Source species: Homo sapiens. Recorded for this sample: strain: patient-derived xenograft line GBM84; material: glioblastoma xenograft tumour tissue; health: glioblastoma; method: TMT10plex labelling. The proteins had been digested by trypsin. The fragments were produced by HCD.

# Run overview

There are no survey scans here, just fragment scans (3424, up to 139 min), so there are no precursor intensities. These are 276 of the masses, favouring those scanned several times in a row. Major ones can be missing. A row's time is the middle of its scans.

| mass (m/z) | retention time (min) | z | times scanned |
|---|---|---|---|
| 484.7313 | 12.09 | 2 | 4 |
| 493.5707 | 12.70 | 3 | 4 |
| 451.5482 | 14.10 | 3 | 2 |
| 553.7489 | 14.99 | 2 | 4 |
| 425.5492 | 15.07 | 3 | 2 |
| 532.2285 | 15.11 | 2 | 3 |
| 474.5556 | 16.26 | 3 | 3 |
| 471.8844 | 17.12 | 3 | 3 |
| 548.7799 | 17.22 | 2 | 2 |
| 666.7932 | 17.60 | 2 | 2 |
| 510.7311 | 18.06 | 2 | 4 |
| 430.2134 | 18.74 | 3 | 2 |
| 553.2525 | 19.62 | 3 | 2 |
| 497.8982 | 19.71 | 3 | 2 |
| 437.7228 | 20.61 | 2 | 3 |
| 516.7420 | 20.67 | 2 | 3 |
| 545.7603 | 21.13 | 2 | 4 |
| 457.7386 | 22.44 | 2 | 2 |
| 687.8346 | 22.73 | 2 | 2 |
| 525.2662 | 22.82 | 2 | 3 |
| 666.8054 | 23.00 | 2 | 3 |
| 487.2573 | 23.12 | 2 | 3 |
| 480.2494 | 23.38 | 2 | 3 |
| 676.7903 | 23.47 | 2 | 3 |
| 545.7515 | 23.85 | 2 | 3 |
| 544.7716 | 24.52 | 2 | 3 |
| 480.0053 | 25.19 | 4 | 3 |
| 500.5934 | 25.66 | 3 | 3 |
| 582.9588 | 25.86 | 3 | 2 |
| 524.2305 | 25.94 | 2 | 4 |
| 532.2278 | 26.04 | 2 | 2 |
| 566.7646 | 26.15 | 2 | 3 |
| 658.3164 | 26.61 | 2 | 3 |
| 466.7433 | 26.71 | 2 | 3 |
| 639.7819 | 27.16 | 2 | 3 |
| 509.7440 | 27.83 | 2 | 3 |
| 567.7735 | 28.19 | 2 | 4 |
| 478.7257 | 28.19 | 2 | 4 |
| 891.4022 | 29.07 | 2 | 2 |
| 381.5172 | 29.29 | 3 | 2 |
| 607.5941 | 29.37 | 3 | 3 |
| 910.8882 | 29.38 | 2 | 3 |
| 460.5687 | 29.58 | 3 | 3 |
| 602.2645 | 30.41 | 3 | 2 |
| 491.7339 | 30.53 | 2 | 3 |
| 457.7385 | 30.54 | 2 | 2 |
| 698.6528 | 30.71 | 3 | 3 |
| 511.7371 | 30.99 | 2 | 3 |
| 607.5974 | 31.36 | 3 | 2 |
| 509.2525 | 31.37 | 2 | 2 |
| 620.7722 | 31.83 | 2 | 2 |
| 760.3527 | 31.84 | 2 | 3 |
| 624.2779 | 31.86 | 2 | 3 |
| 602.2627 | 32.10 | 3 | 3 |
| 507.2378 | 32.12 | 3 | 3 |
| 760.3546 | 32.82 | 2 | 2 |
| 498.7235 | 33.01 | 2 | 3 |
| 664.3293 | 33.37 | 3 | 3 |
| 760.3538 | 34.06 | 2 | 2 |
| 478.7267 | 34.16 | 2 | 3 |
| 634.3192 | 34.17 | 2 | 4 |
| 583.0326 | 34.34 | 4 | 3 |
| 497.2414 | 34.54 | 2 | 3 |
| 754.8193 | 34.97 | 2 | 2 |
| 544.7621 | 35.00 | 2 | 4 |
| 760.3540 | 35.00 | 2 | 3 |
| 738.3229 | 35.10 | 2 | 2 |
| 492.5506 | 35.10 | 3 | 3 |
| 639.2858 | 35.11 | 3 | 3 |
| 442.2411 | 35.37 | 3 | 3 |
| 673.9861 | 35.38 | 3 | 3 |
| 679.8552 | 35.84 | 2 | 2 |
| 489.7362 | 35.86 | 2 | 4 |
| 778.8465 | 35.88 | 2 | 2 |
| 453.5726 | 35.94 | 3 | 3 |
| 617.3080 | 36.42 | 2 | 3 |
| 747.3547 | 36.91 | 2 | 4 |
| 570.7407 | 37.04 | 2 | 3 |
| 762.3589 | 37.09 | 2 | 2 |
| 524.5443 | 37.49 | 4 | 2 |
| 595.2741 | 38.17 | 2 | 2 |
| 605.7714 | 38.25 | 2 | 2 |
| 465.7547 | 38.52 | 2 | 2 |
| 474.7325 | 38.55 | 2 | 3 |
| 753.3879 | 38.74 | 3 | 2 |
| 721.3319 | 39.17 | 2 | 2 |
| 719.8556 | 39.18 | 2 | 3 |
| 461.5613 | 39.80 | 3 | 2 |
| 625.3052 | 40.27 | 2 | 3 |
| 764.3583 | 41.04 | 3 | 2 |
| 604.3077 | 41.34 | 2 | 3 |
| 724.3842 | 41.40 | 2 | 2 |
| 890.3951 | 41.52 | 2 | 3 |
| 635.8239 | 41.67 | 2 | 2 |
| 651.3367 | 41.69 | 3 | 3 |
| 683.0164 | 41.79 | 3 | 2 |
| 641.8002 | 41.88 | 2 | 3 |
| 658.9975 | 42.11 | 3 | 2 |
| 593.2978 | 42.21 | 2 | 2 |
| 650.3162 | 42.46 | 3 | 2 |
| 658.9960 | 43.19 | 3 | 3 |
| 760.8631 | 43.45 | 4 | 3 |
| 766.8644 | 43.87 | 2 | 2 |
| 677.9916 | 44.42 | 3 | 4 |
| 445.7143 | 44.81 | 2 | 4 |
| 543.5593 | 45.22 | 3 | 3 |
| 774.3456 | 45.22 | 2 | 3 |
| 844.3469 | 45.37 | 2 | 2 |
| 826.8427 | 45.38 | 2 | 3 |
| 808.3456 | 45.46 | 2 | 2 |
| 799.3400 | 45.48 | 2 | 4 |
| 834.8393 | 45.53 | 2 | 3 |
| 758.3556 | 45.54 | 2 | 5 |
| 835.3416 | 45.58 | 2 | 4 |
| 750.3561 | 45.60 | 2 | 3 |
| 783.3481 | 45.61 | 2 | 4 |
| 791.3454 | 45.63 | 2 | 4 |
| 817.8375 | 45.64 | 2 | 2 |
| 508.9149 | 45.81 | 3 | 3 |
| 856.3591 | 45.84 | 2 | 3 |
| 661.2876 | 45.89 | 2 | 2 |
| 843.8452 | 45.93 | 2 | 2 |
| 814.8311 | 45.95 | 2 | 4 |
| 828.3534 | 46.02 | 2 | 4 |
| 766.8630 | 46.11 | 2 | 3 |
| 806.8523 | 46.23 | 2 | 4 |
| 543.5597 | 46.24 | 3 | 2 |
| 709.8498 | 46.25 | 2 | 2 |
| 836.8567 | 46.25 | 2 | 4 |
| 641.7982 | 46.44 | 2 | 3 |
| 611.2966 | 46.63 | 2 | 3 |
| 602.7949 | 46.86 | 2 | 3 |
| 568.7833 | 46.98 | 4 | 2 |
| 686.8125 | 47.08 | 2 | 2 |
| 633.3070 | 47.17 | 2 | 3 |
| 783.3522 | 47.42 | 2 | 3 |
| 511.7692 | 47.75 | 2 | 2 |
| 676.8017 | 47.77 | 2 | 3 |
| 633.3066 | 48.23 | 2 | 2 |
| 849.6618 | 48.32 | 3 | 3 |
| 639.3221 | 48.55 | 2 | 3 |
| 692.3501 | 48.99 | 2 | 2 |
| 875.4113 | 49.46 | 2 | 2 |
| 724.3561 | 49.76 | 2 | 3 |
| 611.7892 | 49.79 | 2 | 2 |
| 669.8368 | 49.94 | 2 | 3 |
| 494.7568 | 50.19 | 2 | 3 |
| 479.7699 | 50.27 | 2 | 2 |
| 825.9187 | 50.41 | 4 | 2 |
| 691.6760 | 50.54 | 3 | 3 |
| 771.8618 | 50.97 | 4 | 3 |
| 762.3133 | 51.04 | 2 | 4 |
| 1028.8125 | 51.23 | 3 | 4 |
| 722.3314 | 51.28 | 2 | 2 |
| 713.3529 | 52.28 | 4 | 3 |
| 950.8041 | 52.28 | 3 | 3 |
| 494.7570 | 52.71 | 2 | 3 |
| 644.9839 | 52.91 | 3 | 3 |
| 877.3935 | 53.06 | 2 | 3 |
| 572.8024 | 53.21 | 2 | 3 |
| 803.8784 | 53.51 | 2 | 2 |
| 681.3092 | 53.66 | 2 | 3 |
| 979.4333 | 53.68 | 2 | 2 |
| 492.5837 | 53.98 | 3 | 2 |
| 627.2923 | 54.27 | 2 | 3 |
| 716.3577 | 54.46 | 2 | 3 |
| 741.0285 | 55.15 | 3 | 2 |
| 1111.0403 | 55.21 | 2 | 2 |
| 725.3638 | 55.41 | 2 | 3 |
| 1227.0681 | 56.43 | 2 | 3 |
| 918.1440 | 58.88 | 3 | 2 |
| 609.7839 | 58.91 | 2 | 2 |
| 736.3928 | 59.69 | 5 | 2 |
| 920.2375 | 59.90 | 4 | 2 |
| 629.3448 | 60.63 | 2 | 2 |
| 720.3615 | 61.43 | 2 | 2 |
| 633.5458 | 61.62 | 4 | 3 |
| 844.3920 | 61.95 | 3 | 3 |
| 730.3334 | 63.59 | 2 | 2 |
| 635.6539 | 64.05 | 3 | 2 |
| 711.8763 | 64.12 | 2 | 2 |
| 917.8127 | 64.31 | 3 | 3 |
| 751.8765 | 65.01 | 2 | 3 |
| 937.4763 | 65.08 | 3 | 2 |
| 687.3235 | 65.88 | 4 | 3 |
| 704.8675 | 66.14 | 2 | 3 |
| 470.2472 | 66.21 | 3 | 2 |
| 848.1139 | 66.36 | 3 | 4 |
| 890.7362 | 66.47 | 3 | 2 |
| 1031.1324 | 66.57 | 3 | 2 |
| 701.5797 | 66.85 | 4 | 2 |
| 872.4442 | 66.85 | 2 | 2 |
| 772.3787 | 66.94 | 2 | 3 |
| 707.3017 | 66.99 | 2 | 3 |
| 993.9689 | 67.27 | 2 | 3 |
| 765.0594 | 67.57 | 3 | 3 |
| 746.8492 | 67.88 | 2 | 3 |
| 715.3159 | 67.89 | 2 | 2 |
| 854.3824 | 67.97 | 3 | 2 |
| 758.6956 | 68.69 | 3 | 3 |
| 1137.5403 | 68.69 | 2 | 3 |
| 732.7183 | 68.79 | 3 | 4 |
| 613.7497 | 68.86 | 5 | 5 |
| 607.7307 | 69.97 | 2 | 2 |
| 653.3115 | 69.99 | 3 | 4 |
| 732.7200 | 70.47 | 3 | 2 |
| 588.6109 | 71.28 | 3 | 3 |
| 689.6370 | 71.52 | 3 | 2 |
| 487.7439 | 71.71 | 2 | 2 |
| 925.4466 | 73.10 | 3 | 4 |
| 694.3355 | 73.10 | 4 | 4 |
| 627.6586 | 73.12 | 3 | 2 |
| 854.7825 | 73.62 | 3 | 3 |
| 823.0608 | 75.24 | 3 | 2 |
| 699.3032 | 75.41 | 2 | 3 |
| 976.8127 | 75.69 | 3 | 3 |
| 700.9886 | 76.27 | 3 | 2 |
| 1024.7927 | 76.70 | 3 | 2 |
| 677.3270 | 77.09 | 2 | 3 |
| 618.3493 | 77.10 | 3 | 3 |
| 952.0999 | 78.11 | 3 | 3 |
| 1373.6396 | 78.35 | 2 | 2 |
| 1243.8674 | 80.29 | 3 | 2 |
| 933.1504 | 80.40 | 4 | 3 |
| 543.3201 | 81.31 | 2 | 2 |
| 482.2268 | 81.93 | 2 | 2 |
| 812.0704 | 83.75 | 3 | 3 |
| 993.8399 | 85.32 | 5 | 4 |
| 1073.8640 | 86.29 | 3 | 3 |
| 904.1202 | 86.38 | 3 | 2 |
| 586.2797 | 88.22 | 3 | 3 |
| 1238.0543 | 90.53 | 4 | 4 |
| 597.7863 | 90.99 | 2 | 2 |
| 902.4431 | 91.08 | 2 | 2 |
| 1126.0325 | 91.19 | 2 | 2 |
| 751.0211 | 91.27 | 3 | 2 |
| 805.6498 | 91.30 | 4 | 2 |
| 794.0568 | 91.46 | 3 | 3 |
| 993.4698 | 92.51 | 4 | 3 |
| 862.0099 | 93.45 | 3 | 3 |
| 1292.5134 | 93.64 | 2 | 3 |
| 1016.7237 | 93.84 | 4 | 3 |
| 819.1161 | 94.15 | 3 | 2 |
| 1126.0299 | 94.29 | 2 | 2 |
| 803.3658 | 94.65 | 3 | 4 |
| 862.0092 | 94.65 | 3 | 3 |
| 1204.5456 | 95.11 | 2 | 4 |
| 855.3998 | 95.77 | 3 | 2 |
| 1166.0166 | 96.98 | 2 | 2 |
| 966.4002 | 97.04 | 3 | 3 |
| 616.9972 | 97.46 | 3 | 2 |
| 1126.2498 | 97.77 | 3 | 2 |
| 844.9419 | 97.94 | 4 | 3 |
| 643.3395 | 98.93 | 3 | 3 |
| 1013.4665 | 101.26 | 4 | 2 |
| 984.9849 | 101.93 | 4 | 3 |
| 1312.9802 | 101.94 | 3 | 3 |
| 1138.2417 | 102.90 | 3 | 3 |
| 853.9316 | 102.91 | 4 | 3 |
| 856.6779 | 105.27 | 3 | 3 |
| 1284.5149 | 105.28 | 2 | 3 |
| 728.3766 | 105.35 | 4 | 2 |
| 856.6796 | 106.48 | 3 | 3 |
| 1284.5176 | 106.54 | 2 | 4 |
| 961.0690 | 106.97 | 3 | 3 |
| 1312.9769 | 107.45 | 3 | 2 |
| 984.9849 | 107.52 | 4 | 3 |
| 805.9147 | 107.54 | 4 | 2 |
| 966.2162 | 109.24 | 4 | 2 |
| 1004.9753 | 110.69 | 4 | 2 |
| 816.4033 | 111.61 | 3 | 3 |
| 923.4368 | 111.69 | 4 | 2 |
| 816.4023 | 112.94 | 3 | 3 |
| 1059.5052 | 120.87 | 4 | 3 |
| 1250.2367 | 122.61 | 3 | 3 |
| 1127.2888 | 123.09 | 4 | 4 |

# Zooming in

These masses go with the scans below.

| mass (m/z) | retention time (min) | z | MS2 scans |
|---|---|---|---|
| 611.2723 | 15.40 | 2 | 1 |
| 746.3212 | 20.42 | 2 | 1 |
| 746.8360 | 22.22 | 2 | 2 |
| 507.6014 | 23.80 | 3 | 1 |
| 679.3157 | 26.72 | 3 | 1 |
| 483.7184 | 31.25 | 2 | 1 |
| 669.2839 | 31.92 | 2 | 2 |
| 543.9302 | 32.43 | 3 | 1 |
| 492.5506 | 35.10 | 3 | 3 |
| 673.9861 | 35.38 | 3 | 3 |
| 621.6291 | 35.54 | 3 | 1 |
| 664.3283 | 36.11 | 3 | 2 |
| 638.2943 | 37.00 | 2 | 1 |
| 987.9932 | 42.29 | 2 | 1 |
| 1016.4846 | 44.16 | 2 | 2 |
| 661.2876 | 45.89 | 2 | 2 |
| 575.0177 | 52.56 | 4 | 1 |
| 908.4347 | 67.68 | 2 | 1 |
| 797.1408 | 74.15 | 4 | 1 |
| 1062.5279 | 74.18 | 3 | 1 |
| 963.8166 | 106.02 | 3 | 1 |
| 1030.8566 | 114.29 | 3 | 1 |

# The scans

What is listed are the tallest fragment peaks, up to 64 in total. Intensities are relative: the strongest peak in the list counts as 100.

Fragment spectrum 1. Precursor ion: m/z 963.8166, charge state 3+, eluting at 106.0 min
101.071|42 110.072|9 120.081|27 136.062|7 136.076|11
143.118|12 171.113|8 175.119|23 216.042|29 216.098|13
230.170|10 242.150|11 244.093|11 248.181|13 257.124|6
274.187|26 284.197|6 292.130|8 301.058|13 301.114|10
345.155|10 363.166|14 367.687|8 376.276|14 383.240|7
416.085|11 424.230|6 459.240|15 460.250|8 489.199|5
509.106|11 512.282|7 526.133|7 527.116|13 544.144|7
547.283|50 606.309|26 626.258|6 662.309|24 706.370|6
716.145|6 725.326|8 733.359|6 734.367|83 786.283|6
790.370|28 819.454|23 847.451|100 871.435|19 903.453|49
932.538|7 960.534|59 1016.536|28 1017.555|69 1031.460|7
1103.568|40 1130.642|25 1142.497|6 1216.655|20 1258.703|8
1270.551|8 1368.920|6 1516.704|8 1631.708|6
Rank 1: [TMT6plex]-NDFQLIGIQDGY[Phospho]LSLLQDSGEVR, 99%
Assigned peaks:
imm Q: 101.071
imm F: 120.081
imm Y: 136.076
int(IG-CO): 143.118
int(IG): 171.113
y(1): 175.119
imm Y(ph): 216.042
int(QD-CO): 216.098
cleaved tag: 230.170
int(QL): 242.150
int(QD): 244.093
y(2): 274.187
int(LIG): 284.197
int(GY[Phospho]): 301.058
int(QDG): 301.114
int(DGY[Phospho]): 416.085
b(2): 459.240
y(4): 460.250
int(QDGY[Phospho]): 544.144
y(5): 547.283
b(3): 606.309
y(6): 662.309
a(4): 706.370
b(4): 734.367
y(7): 790.370
a(5): 819.454
b(5): 847.451
y(8): 903.453
a(6): 932.538
b(6): 960.534
y(9): 1016.536
b(7): 1017.555
y(10): 1103.568
b(8): 1130.642
y(11): 1216.655
b(9): 1258.703
y(13): 1516.704

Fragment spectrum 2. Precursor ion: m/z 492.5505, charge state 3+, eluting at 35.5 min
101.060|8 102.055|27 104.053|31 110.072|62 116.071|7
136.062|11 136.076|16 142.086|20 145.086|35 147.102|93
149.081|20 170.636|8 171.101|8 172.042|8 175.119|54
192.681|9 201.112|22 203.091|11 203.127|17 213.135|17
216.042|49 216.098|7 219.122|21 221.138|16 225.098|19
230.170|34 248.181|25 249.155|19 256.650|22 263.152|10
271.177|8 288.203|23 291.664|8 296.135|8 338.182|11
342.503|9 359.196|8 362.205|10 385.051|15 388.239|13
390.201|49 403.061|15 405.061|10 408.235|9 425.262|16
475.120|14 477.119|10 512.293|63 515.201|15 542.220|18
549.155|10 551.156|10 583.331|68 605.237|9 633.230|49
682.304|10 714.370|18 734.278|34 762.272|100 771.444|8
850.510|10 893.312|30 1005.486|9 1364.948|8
Rank 1: [TMT6plex]-C[Carbamidomethyl]Y[Phospho]EMASHLR, 99%
Assigned peaks:
imm E: 102.055
imm M: 104.053
imm H: 110.072
imm Y: 136.076
y(1): 175.119
y(3)++: 213.135
imm Y(ph): 216.042
int(SH): 225.098
cleaved tag: 230.170
y(4)++: 256.650
y(2)-NH3: 271.177
y(2): 288.203
int(ASH): 296.135
int(SHL): 338.182
a(1): 362.205
b(1): 390.201
y(3)-NH3: 408.235
y(3): 425.262
y(4): 512.293
y(5): 583.331
a(2): 605.237
b(2): 633.230
y(6): 714.370
a(3): 734.278
b(3): 762.272
b(4): 893.312

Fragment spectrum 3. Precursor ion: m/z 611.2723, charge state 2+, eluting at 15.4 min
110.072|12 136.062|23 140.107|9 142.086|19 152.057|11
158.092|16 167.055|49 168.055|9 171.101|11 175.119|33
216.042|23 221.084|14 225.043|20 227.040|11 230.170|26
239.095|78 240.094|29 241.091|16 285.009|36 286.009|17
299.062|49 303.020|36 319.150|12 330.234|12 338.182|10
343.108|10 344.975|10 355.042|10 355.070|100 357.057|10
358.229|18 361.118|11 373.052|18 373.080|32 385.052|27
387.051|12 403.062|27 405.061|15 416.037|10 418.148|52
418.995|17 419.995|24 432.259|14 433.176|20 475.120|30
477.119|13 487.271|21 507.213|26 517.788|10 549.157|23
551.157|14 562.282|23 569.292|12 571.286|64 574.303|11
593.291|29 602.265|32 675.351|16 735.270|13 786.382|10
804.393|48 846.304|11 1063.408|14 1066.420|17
Rank 1: [TMT6plex]-QESTEY[Phospho]R, 99%
Assigned peaks:
y(1)-NH3: 158.092
y(1): 175.119
imm Y(ph): 216.042
cleaved tag: 230.170
a(1): 330.234
b(1): 358.229
y(2): 418.148
b(2): 487.271
precursor-H3PO4++: 562.282
b(3): 574.303
precursor-H2O++: 602.265
b(4): 675.351
y(5): 735.270
b(5)-H2O: 786.382
b(5): 804.393
y(6)-H2O: 846.304

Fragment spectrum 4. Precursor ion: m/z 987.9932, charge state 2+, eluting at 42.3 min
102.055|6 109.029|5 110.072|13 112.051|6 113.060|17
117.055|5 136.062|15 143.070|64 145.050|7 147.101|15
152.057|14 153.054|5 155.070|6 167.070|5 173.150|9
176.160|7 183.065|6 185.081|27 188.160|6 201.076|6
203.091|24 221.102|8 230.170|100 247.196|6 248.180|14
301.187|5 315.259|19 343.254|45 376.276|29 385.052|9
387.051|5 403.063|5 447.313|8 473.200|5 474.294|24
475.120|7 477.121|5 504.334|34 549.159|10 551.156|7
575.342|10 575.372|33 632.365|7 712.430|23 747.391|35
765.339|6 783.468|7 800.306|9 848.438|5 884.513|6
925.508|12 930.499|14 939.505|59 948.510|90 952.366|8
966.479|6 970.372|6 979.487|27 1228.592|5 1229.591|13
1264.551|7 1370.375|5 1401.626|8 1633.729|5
Rank 1: [TMT6plex]-LMTGDTY[Phospho]TAHAGAK[TMT6plex], 98%
Assigned peaks:
imm H: 110.072
cleaved tag: 230.170
a(1): 315.259
b(1): 343.254
y(1): 376.276
y(2): 447.313
b(2): 474.294
y(3): 504.334
b(3): 575.342
y(4): 575.372
b(4): 632.365
y(5): 712.430
b(5): 747.391
y(6): 783.468
b(6): 848.438
y(7): 884.513
precursor-NH3++: 979.487
y(9): 1228.592

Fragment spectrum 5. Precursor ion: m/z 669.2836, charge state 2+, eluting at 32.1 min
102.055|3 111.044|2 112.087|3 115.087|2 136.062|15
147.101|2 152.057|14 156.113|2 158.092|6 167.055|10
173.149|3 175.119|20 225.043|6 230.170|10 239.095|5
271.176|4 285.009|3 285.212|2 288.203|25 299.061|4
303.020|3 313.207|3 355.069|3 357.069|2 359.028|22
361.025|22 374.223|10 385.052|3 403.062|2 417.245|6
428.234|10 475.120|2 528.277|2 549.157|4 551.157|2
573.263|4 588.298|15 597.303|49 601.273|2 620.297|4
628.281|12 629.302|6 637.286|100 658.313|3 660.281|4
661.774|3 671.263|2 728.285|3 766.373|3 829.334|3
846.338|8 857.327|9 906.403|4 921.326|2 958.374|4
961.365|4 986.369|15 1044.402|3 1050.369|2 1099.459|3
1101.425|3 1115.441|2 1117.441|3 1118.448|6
Rank 1: [TMT6plex]-M[Oxidation]DY[Phospho]GEELR, 99%
Assigned peaks:
imm E: 102.055
imm R-NH3: 112.087
y(1)-NH3: 158.092
y(1): 175.119
cleaved tag: 230.170
y(2)-NH3: 271.176
y(2): 288.203
y(3): 417.245
b(2)-CH4SO: 428.234
y(4)-H2O: 528.277
precursor-H3PO4++: 620.297
precursor-CH4SO++: 637.286
precursor-H2O++: 660.281
b(3)-CH4SO: 671.263
b(4)-CH4SO: 728.285
y(6): 846.338
b(5)-CH4SO: 857.327
b(5): 921.326
y(7): 961.365
b(6)-CH4SO: 986.369
b(6): 1050.369
b(7)-CH4SO: 1099.459

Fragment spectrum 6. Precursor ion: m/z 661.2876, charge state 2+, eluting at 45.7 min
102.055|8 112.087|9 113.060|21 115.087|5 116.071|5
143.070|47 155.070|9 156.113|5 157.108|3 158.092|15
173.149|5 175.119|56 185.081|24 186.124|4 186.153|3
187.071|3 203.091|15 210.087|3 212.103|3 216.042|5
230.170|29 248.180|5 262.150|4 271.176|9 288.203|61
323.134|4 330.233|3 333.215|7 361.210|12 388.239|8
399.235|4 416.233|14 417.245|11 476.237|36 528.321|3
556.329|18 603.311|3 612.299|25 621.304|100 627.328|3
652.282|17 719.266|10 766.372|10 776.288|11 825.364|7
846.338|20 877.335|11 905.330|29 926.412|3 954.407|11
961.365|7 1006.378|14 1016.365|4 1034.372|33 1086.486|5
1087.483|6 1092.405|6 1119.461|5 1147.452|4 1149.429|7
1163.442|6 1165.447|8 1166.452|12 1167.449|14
Compared with scan 5, the neutral mass is about 15.99 Da lighter. Shared peaks include scan 5's y(1), y(2), y(3), y(6) and y(7). Shifted by that mass: scan 5's b(5) to 905.330, b(6) to 1034.372.
Rank 1: [TMT6plex]-MDY[Phospho]GEELR, 99%
Assigned peaks:
imm E: 102.055
imm R-NH3: 112.087
y(1)-H2O: 157.108
y(1)-NH3: 158.092
y(1): 175.119
int(GE): 187.071
imm Y(ph): 216.042
cleaved tag: 230.170
y(2)-NH3: 271.176
y(2): 288.203
a(1): 333.215
b(1): 361.210
y(3)-H2O: 399.235
y(3): 417.245
b(2): 476.237
y(5): 603.311
precursor-H3PO4++: 612.299
precursor-H2O++: 652.282
b(3): 719.266
b(4): 776.288
y(6): 846.338
a(5): 877.335
b(5): 905.330
y(7): 961.365
a(6): 1006.378
b(6)-H2O: 1016.365
b(6): 1034.372
a(7): 1119.461
b(7): 1147.452

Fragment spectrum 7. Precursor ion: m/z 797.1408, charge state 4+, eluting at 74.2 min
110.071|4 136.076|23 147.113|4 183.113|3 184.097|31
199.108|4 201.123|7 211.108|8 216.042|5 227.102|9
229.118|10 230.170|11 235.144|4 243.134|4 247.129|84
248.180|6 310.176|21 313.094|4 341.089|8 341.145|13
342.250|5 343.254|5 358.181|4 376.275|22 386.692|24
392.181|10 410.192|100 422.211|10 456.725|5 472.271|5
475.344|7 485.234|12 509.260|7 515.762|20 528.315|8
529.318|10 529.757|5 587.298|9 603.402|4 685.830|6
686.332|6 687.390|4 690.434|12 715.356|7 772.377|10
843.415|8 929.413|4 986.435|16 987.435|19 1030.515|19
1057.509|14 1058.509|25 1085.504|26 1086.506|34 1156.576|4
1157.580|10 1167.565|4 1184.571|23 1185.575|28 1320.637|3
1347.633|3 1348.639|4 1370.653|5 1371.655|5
Rank 1: [TMT6plex]-GANDQGASGALSSDLELPENPY[Phospho]SQVK[TMT6plex], 90%
Assigned peaks:
imm Y: 136.076
imm Y(ph): 216.042
cleaved tag: 230.170
int(PEN): 341.145
y(1): 376.275
b(3): 472.271
y(2): 475.344
y(6)++: 515.762
b(4): 587.298
y(3): 603.402
y(9)++: 685.830
y(9)++ 13C: 686.332
y(4): 690.434
b(5): 715.356
b(6): 772.377
b(7): 843.415
y(6): 1030.515
b(10): 1058.509
y(23)-H2O++: 1348.639
y(9): 1370.653
y(9) 13C: 1371.655

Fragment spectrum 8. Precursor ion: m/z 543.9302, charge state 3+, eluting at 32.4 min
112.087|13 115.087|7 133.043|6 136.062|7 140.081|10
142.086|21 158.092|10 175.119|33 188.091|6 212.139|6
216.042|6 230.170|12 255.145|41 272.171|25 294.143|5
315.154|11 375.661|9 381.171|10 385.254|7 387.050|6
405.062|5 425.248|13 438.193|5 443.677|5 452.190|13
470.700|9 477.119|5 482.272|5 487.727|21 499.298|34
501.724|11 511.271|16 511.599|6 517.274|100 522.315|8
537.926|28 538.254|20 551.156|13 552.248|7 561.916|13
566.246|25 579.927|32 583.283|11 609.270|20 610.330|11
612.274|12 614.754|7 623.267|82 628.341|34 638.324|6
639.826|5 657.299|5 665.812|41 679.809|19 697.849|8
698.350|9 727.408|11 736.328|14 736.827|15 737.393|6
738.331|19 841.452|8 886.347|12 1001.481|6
Rank 1: [TMT6plex]-Y[Phospho]RC[Carbamidomethyl]NVENLPR, 99%
Assigned peaks:
imm R-NH3: 112.087
imm C(cam): 133.043
y(1)-NH3: 158.092
y(1): 175.119
imm Y(ph): 216.042
cleaved tag: 230.170
y(2)-NH3: 255.145
y(2): 272.171
b(2)++: 315.154
y(3): 385.254
b(4)-NH3++: 443.677
b(4)++: 452.190
y(4)-NH3: 482.272
y(4): 499.298
b(5)++: 501.724
precursor-H3PO4+++: 511.271
precursor-H2O+++: 537.926
precursor-NH3+++: 538.254
b(6)++: 566.246
y(5)-H2O: 610.330
b(2)-NH3: 612.274
b(7)-NH3++: 614.754
b(7)++: 623.267
y(5): 628.341
b(8)++: 679.809
y(6): 727.408
y(7): 841.452
b(4)-NH3: 886.347
y(8): 1001.481

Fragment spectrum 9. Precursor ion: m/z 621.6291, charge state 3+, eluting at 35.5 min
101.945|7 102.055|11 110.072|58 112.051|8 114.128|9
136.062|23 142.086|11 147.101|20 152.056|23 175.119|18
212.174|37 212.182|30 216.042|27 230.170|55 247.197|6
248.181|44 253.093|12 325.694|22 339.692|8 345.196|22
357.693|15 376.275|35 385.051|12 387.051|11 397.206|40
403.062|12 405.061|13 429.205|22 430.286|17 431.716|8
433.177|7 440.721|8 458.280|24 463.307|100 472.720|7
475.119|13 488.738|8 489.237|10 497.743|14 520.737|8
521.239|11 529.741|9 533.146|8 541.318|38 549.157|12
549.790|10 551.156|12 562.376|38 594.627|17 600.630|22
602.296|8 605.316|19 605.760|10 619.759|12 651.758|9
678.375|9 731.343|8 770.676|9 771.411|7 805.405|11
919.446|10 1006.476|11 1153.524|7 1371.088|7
Rank 1: [TMT6plex]-DIM[Oxidation]HDSNY[Phospho]VSK[TMT6plex], 99%
Assigned peaks:
imm H: 110.072
imm Y(ph): 216.042
cleaved tag: 230.170
b(1): 345.196
y(1): 376.275
b(5)++: 429.205
a(2): 430.286
b(2): 458.280
y(2): 463.307
b(6)++: 472.720
b(7)-H2O++: 520.737
b(7)++: 529.741
b(3)-CH4SO: 541.318
y(3): 562.376
b(3): 605.316
b(4)-CH4SO: 678.375
y(4): 805.405
y(5): 919.446
y(6): 1006.476

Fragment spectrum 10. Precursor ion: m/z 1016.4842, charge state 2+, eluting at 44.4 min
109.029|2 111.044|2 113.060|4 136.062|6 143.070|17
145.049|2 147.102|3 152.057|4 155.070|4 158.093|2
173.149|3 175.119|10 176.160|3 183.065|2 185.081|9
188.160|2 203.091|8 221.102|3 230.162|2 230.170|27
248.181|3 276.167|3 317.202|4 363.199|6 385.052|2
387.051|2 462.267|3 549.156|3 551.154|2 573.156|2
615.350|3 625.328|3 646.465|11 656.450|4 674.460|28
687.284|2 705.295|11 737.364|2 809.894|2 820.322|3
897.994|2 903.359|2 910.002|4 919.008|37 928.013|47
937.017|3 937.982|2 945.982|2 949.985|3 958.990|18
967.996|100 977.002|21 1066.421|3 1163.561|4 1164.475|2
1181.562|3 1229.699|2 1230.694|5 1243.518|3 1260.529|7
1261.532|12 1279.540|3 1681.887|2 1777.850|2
Rank 1: [TMT6plex]-SK[TMT6plex]PPYT[Phospho]DY[Phospho]VSTR, 99%
Assigned peaks:
y(1)-NH3: 158.093
y(1): 175.119
cleaved tag: 230.170
y(2): 276.167
b(1): 317.202
y(3): 363.199
y(4): 462.267
b(7)-H3PO4++: 615.350
a(2): 646.465
b(2)-H2O: 656.450
b(2): 674.460
y(5)-H2O: 687.284
y(5): 705.295
y(6): 820.322
y(7)-H3PO4: 903.359
y(8)-H3PO4: 1066.421
b(7)-H3PO4: 1229.699
y(10)-H3PO4: 1260.529

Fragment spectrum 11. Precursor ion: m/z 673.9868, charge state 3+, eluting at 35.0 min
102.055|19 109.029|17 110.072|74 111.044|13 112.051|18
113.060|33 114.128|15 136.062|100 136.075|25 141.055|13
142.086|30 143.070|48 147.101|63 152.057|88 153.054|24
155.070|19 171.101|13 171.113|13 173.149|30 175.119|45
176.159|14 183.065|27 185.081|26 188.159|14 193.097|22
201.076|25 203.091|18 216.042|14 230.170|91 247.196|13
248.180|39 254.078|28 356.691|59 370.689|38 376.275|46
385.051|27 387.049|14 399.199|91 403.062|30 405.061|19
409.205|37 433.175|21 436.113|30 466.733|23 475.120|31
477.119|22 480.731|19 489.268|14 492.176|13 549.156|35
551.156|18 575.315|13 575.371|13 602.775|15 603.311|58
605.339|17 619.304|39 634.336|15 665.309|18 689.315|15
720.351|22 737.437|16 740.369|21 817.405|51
Rank 1: [TMT6plex]-MQNHGYENPTY[Phospho]K[TMT6plex], 99%
Assigned peaks:
imm E: 102.055
imm H: 110.072
imm Y: 136.075
imm Y(ph): 216.042
cleaved tag: 230.170
b(4)++: 370.689
y(1): 376.275
b(5)++: 399.199
y(4)++: 409.205
b(6)++: 480.731
b(2): 489.268
a(3): 575.315
b(3): 603.311
y(2): 619.304
y(3): 720.351
b(4): 740.369
y(4): 817.405

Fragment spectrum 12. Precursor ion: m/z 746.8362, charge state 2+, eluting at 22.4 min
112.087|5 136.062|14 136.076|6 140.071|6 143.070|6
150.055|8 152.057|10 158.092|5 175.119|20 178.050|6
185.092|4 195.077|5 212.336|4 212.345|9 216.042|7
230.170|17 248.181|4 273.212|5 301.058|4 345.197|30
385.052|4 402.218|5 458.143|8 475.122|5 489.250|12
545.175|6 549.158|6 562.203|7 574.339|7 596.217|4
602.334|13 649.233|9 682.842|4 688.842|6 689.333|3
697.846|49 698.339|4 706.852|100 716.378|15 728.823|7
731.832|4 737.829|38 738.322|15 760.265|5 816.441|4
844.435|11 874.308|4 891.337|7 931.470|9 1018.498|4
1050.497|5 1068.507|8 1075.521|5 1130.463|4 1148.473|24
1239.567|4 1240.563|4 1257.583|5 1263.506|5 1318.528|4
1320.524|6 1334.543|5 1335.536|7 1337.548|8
Rank 1: [TMT6plex]-DGSLNQSSGY[Phospho]R, 99%
Assigned peaks:
imm R-NH3: 112.087
imm Y: 136.076
y(1)-NH3: 158.092
y(1): 175.119
imm Y(ph): 216.042
cleaved tag: 230.170
int(GY[Phospho]): 301.058
b(1): 345.197
b(2): 402.218
y(3)-NH3: 458.143
int(SSGY[Phospho]): 475.122
b(3): 489.250
y(4)-NH3: 545.175
y(4): 562.203
a(4): 574.339
b(4): 602.334
y(5): 649.233
precursor-H3PO4++: 697.846
b(5): 716.378
precursor-H2O++: 737.829
precursor-NH3++: 738.322
y(6)-NH3: 760.265
a(6): 816.441
b(6): 844.435
y(7)-NH3: 874.308
y(7): 891.337
b(7): 931.470
b(8): 1018.498
b(9): 1075.521
y(10)-H2O: 1130.463
y(10): 1148.473

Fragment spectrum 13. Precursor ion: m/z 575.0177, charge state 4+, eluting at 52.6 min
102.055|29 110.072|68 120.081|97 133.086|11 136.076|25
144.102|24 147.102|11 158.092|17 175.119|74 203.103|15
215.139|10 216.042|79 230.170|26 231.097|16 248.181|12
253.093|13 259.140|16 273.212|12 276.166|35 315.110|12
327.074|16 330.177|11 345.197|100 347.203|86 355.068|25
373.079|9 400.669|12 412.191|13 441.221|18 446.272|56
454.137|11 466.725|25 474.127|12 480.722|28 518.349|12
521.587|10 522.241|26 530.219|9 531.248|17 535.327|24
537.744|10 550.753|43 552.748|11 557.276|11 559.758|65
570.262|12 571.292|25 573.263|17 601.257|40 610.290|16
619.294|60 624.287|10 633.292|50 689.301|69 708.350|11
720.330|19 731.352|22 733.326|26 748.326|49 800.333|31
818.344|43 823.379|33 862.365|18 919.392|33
Rank 1: [TMT6plex]-DPEHDHTGFLTEY[Phospho]VATR, 99%
Assigned peaks:
imm E: 102.055
imm H: 110.072
imm F: 120.081
imm Y: 136.076
y(1)-NH3: 158.092
y(1): 175.119
int(TE-CO): 203.103
int(LT): 215.139
imm Y(ph): 216.042
cleaved tag: 230.170
int(TE): 231.097
int(HD): 253.093
y(2)-NH3: 259.140
y(2): 276.166
y(3)-NH3: 330.177
b(1): 345.197
y(3): 347.203
int(EY[Phospho]-H2O): 355.068
int(EY[Phospho]): 373.079
y(6)-H2O++: 400.669
b(5)++: 412.191
y(4): 446.272
int(TEY[Phospho]): 474.127
b(6)++: 480.722
b(7)-H2O++: 522.241
b(7)++: 531.248
b(8)-H2O++: 550.753
b(8)++: 559.758
b(3): 571.292
b(9)-H2O++: 624.287
b(9)++: 633.292
y(5): 689.301
b(4): 708.350
b(11)-H2O++: 731.352
y(6)-H2O: 800.333
y(6): 818.344
b(5): 823.379
y(7): 919.392

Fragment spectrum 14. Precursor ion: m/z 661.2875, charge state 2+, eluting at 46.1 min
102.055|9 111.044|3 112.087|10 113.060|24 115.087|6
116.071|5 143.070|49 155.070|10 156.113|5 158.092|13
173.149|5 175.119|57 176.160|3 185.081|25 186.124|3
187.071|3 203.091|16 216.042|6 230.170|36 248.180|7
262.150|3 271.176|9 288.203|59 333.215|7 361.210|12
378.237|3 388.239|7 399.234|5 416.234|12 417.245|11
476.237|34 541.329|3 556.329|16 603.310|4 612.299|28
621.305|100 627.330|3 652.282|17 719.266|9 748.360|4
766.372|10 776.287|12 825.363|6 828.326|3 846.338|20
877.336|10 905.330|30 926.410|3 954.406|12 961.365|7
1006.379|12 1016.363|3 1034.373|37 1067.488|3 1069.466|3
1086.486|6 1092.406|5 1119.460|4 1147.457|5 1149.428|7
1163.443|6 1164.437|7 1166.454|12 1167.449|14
Same precursor as scan 6 and at about the same time. Shared peaks include scan 6's b(6), b(7), y(1), y(2), y(3), y(5), y(6) and y(7).
Rank 1: [TMT6plex]-MDY[Phospho]GEELR, 99%
Assigned peaks:
imm E: 102.055
imm R-NH3: 112.087
y(1)-NH3: 158.092
y(1): 175.119
int(GE): 187.071
imm Y(ph): 216.042
cleaved tag: 230.170
y(2)-NH3: 271.176
y(2): 288.203
a(1): 333.215
b(1): 361.210
y(3)-H2O: 399.234
y(3): 417.245
b(2): 476.237
y(5): 603.310
precursor-H3PO4++: 612.299
precursor-H2O++: 652.282
b(3): 719.266
b(4): 776.287
y(6)-H2O: 828.326
y(6): 846.338
a(5): 877.336
b(5): 905.330
y(7): 961.365
a(6): 1006.379
b(6)-H2O: 1016.363
b(6): 1034.373
a(7): 1119.460
b(7): 1147.457

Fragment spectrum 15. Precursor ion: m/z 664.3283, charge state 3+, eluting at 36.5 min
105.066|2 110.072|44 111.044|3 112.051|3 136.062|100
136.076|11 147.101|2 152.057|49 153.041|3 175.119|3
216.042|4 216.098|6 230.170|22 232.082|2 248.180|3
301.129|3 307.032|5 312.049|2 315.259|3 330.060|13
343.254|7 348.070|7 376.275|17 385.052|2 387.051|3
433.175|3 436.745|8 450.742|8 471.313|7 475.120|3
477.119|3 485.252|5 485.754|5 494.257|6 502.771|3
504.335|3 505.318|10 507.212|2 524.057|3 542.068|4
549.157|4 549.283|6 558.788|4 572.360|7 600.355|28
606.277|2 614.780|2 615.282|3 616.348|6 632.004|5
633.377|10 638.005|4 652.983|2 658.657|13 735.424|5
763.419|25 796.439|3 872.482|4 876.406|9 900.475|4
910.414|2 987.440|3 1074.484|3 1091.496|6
Rank 1: [TMT6plex]-LQEYHSQY[Phospho]QEK[TMT6plex], 98%
Assigned peaks:
imm H: 110.072
imm Y: 136.076
imm Y(ph): 216.042
int(SQ): 216.098
cleaved tag: 230.170
int(YH): 301.129
a(1): 315.259
b(1): 343.254
y(1): 376.275
b(5)++: 450.742
b(2): 471.313
b(6)-H2O++: 485.252
b(6)-H2O++ 13C: 485.754
b(6)++: 494.257
y(2): 505.318
b(7)-H2O++: 549.283
a(3): 572.360
b(3): 600.355
y(7)++: 614.780
y(3)-NH3: 616.348
y(3): 633.377
precursor-NH3+++: 658.657
a(4): 735.424
b(4): 763.419
a(5): 872.482
y(4): 876.406
b(5): 900.475
y(5)-NH3: 987.440
y(6): 1091.496

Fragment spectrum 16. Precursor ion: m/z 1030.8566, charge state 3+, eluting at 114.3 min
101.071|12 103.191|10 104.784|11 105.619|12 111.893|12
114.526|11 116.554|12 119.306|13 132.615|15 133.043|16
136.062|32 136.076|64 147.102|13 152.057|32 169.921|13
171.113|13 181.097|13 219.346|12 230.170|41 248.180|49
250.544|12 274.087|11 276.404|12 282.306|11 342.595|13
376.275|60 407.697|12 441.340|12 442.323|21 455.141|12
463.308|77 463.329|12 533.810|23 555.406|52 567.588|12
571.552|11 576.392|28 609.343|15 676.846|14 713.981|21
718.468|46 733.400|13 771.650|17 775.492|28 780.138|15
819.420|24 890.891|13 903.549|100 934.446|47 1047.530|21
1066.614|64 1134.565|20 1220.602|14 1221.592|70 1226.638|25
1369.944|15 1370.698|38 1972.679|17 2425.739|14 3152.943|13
Rank 1: [TMT6plex]-LVIYGQYC[Carbamidomethyl]SGVESAISSLDY[Phospho]ISK[TMT6plex], 99%
Assigned peaks:
imm Q: 101.071
imm C(cam): 133.043
imm Y: 136.076
cleaved tag: 230.170
y(1): 376.275
b(2): 442.323
y(2): 463.308
b(3): 555.406
y(3): 576.392
b(4): 718.468
b(5): 775.492
y(4): 819.420
b(6): 903.549
y(5): 934.446
y(6): 1047.530
b(7): 1066.614
y(7): 1134.565
y(8): 1221.592
b(8): 1226.638
b(10): 1370.698

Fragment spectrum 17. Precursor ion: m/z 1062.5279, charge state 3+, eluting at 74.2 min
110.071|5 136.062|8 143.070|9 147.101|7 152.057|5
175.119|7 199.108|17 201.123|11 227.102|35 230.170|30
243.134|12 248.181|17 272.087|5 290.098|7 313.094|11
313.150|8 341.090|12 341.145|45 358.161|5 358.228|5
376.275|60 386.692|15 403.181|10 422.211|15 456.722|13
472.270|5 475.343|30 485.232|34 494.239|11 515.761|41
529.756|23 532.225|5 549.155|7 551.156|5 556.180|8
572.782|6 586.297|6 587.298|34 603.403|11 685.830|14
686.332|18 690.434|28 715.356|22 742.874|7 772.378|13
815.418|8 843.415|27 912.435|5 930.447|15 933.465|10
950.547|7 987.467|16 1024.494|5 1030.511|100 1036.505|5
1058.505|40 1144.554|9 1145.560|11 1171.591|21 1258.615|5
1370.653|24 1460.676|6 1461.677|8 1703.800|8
Same neutral mass as scan 7, at another charge and at about the same time. Shared peaks include scan 7's y(1), y(2), y(3), y(4), y(6), y(6)++, y(9) and y(9)++.
Rank 1: [TMT6plex]-GANDQGASGALSSDLELPENPY[Phospho]SQVK[TMT6plex], 90%
Assigned peaks:
int(PE-CO): 199.108
int(LS): 201.123
int(PE): 227.102
cleaved tag: 230.170
int(LE): 243.134
int(SSD-H2O): 272.087
int(SSD): 290.098
int(PY[Phospho]-CO): 313.094
int(PY[Phospho]): 341.090
int(PEN): 341.145
int(DLE): 358.161
b(2): 358.228
y(1): 376.275
int(LSSD): 403.181
b(3): 472.270
y(2): 475.343
y(6)++: 515.761
int(PY[Phospho]SQ): 556.180
y(7)++: 572.782
b(4): 587.298
y(3): 603.403
y(9)++: 685.830
y(9)++ 13C: 686.332
y(4): 690.434
b(5): 715.356
b(6): 772.378
a(7): 815.418
b(7): 843.415
b(8)-H2O: 912.435
b(8): 930.447
y(5): 933.465
b(9): 987.467
y(6): 1030.511
b(10): 1058.505
y(7): 1144.554
y(7) 13C: 1145.560
b(11): 1171.591
b(12): 1258.615
y(9): 1370.653
b(14): 1460.676
b(14) 13C: 1461.677

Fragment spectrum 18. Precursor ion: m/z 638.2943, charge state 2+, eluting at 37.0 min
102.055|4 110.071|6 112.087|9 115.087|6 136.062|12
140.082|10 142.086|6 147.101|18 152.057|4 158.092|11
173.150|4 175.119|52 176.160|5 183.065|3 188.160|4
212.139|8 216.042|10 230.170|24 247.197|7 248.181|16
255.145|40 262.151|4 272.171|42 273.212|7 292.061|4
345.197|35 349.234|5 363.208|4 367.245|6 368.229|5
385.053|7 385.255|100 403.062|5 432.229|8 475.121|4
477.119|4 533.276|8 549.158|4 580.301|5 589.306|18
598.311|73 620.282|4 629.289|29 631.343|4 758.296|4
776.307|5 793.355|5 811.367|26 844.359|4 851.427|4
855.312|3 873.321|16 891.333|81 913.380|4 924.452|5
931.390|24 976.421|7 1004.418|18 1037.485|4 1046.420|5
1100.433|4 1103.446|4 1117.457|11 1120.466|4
Rank 1: [TMT6plex]-DSTY[Phospho]DLPR, 99%
Assigned peaks:
imm R-NH3: 112.087
y(1)-NH3: 158.092
y(1): 175.119
imm Y(ph): 216.042
cleaved tag: 230.170
y(2)-NH3: 255.145
y(2): 272.171
b(1): 345.197
y(3)-H2O: 367.245
y(3)-NH3: 368.229
y(3): 385.255
b(2): 432.229
b(3): 533.276
precursor-H3PO4++: 589.306
precursor-H2O++: 629.289
b(4)-H2O: 758.296
b(4): 776.307
y(6): 844.359
b(5)-H2O: 873.321
b(5): 891.333
y(7)-H2O: 913.380
y(7): 931.390
a(6): 976.421
b(6): 1004.418

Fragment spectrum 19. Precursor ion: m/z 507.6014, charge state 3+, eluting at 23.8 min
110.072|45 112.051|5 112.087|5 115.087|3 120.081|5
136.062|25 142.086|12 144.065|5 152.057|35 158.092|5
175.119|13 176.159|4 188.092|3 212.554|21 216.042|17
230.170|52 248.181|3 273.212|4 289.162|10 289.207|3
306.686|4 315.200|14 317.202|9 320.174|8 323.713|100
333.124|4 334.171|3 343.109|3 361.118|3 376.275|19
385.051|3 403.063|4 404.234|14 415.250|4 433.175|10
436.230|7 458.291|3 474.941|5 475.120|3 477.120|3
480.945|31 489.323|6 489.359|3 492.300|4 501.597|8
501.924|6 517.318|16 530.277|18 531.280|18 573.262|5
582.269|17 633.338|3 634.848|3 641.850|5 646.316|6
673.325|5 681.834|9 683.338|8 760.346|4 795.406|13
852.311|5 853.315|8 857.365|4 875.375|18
Rank 1: [TMT6plex]-SSIY[Phospho]DNRK[TMT6plex], 98%
Assigned peaks:
imm R-NH3: 112.087
imm Y(ph): 216.042
cleaved tag: 230.170
a(1): 289.207
y(3)-NH3++: 315.200
b(1): 317.202
y(3)++: 323.713
y(1): 376.275
b(2): 404.234
precursor-H3PO4+++: 474.941
a(3): 489.323
precursor-H2O+++: 501.597
precursor-NH3+++: 501.924
b(3): 517.318
b(7)++: 573.262
b(4): 760.346
b(5)-H2O: 857.365
b(5): 875.375

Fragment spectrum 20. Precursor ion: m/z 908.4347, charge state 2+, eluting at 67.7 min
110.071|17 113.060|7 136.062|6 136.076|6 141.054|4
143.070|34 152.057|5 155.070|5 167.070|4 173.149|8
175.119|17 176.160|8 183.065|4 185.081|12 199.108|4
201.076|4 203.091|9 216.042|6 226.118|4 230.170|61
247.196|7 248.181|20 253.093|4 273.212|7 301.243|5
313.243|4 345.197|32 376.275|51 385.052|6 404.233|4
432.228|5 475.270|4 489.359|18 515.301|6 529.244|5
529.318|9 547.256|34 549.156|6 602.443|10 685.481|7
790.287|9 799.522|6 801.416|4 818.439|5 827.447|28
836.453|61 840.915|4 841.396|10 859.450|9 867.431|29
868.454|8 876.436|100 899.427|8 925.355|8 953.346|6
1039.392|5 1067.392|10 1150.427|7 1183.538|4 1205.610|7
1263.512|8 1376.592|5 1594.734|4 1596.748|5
Rank 1: [TMT6plex]-DSDY[Phospho]YNM[Oxidation]LLK[TMT6plex], 95%
Assigned peaks:
imm Y: 136.076
imm Y(ph): 216.042
cleaved tag: 230.170
b(1): 345.197
y(1): 376.275
a(2): 404.233
b(2): 432.228
y(2): 489.359
b(3)-H2O: 529.244
b(3): 547.256
y(3): 602.443
y(4)-CH4SO: 685.481
b(4): 790.287
y(5)-CH4SO: 799.522
precursor-H3PO4++: 859.450
precursor-CH4SO++: 876.436
precursor-H2O++: 899.427
a(5): 925.355
b(5): 953.346
a(6): 1039.392
b(6): 1067.392
b(7)-CH4SO: 1150.427
y(7)-CH4SO: 1205.610
b(8)-CH4SO: 1263.512
b(9)-CH4SO: 1376.592

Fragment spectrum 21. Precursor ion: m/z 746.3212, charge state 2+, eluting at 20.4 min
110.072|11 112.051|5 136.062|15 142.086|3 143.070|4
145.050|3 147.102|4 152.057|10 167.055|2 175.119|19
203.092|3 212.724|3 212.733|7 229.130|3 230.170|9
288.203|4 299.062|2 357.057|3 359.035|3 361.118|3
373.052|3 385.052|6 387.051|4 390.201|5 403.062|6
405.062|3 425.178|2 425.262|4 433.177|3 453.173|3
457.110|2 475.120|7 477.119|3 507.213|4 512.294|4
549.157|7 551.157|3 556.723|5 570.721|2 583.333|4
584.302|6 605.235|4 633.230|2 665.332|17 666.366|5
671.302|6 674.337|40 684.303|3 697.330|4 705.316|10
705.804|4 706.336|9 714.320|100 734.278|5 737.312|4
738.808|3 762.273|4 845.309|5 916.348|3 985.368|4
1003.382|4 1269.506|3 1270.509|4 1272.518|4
Relative to scan 2, this peptide measures about 16.00 Da heavier. Recurring here: scan 2's b(1), b(2), b(3), y(1), y(2), y(3), y(4) and y(5).
Rank 1: [TMT6plex]-C[Carbamidomethyl]Y[Phospho]EM[Oxidation]ASHLR, 99%
Assigned peaks:
imm H: 110.072
y(1): 175.119
cleaved tag: 230.170
y(2): 288.203
b(1): 390.201
y(3): 425.262
y(4): 512.294
y(5): 583.333
a(2): 605.235
b(2): 633.230
y(6)-CH4SO: 666.366
precursor-H3PO4++: 697.330
precursor-CH4SO++: 714.320
a(3): 734.278
precursor-H2O++: 737.312
b(3): 762.273
b(4)-CH4SO: 845.309
b(5)-CH4SO: 916.348
b(6)-CH4SO: 1003.382

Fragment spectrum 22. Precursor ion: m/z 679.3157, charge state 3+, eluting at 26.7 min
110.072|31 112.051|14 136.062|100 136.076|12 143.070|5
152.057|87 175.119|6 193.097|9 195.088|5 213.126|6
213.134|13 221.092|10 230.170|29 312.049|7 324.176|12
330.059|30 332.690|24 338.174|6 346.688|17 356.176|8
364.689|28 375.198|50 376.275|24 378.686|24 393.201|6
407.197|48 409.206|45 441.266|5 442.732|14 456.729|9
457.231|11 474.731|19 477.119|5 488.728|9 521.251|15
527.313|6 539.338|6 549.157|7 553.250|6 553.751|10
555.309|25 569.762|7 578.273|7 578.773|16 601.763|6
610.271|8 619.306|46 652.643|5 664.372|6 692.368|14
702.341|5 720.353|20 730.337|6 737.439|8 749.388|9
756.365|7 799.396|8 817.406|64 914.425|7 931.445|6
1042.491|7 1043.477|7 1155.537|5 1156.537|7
Against scan 11, this peptide measures about 15.99 Da heavier. Recurring here: scan 11's y(1), y(3), y(4) and y(4)++. Shifted by that mass, divided by the ion's charge: that scan's b(3) to 619.306, b(4) to 756.365, b(4)++ to 378.686, b(5)++ to 407.197, b(6)++ to 488.728.
Rank 1: [TMT6plex]-M[Oxidation]QNHGYENPTY[Phospho]K[TMT6plex], 99%
Assigned peaks:
imm H: 110.072
imm Y: 136.076
cleaved tag: 230.170
y(1): 376.275
b(4)++: 378.686
b(5)++: 407.197
y(4)++: 409.206
b(2)-CH4SO: 441.266
b(6)++: 488.728
b(7)++: 553.250
b(3)-CH4SO: 555.309
b(8)-NH3++: 601.763
b(8)++: 610.271
b(3): 619.306
b(4)-CH4SO: 692.368
y(3)-H2O: 702.341
y(3): 720.353
b(5)-CH4SO: 749.388
b(4): 756.365
y(4)-H2O: 799.396
y(4): 817.406
y(5)-NH3: 914.425
y(5): 931.445
b(8)-CH4SO: 1155.537
b(8)-CH4SO 13C: 1156.537

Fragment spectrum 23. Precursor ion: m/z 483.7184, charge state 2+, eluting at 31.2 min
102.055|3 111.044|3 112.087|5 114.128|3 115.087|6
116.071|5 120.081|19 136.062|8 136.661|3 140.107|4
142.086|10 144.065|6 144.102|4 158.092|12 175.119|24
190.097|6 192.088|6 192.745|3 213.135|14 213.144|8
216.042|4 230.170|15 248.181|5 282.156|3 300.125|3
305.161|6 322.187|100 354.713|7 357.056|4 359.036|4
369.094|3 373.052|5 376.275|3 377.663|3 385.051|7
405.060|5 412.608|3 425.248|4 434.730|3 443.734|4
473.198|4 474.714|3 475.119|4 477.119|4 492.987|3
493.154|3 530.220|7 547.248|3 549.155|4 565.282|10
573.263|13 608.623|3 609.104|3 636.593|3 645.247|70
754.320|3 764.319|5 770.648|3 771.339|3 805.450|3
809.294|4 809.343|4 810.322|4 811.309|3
Rank 1: [Acetyl]-M[Oxidation]TQEPFR, 45%
Assigned peaks:
imm E: 102.055
imm R-NH3: 112.087
imm F: 120.081
y(1)-NH3: 158.092
y(1): 175.119
y(2)-NH3: 305.161
y(2): 322.187
precursor-H2O++: 474.714
b(5): 645.247

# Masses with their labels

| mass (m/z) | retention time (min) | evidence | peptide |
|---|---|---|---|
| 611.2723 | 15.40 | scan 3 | [TMT6plex]-QESTEY[Phospho]R |
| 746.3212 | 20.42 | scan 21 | [TMT6plex]-C[Carbamidomethyl]Y[Phospho]EM[Oxidation]ASHLR |
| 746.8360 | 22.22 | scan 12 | [TMT6plex]-DGSLNQSSGY[Phospho]R |
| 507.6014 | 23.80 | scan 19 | [TMT6plex]-SSIY[Phospho]DNRK[TMT6plex] |
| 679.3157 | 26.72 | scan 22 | [TMT6plex]-M[Oxidation]QNHGYENPTY[Phospho]K[TMT6plex] |
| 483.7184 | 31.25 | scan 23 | [Acetyl]-M[Oxidation]TQEPFR (only a guess) |
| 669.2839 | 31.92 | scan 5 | [TMT6plex]-M[Oxidation]DY[Phospho]GEELR |
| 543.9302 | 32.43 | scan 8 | [TMT6plex]-Y[Phospho]RC[Carbamidomethyl]NVENLPR |
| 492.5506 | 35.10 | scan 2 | [TMT6plex]-C[Carbamidomethyl]Y[Phospho]EMASHLR |
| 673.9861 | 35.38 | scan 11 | [TMT6plex]-MQNHGYENPTY[Phospho]K[TMT6plex] |
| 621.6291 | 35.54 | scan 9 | [TMT6plex]-DIM[Oxidation]HDSNY[Phospho]VSK[TMT6plex] |
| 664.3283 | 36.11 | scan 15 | [TMT6plex]-LQEYHSQY[Phospho]QEK[TMT6plex] |
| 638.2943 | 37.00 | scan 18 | [TMT6plex]-DSTY[Phospho]DLPR |
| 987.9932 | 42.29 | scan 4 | [TMT6plex]-LMTGDTY[Phospho]TAHAGAK[TMT6plex] |
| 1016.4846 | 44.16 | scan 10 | [TMT6plex]-SK[TMT6plex]PPYT[Phospho]DY[Phospho]VSTR |
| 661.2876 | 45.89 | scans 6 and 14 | [TMT6plex]-MDY[Phospho]GEELR |
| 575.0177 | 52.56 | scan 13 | [TMT6plex]-DPEHDHTGFLTEY[Phospho]VATR |
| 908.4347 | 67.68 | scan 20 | [TMT6plex]-DSDY[Phospho]YNM[Oxidation]LLK[TMT6plex] |
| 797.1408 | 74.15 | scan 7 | [TMT6plex]-GANDQGASGALSSDLELPENPY[Phospho]SQVK[TMT6plex] |
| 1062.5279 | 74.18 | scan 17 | [TMT6plex]-GANDQGASGALSSDLELPENPY[Phospho]SQVK[TMT6plex] |
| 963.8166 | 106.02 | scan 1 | [TMT6plex]-NDFQLIGIQDGY[Phospho]LSLLQDSGEVR |
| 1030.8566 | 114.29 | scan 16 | [TMT6plex]-LVIYGQYC[Carbamidomethyl]SGVESAISSLDY[Phospho]ISK[TMT6plex] |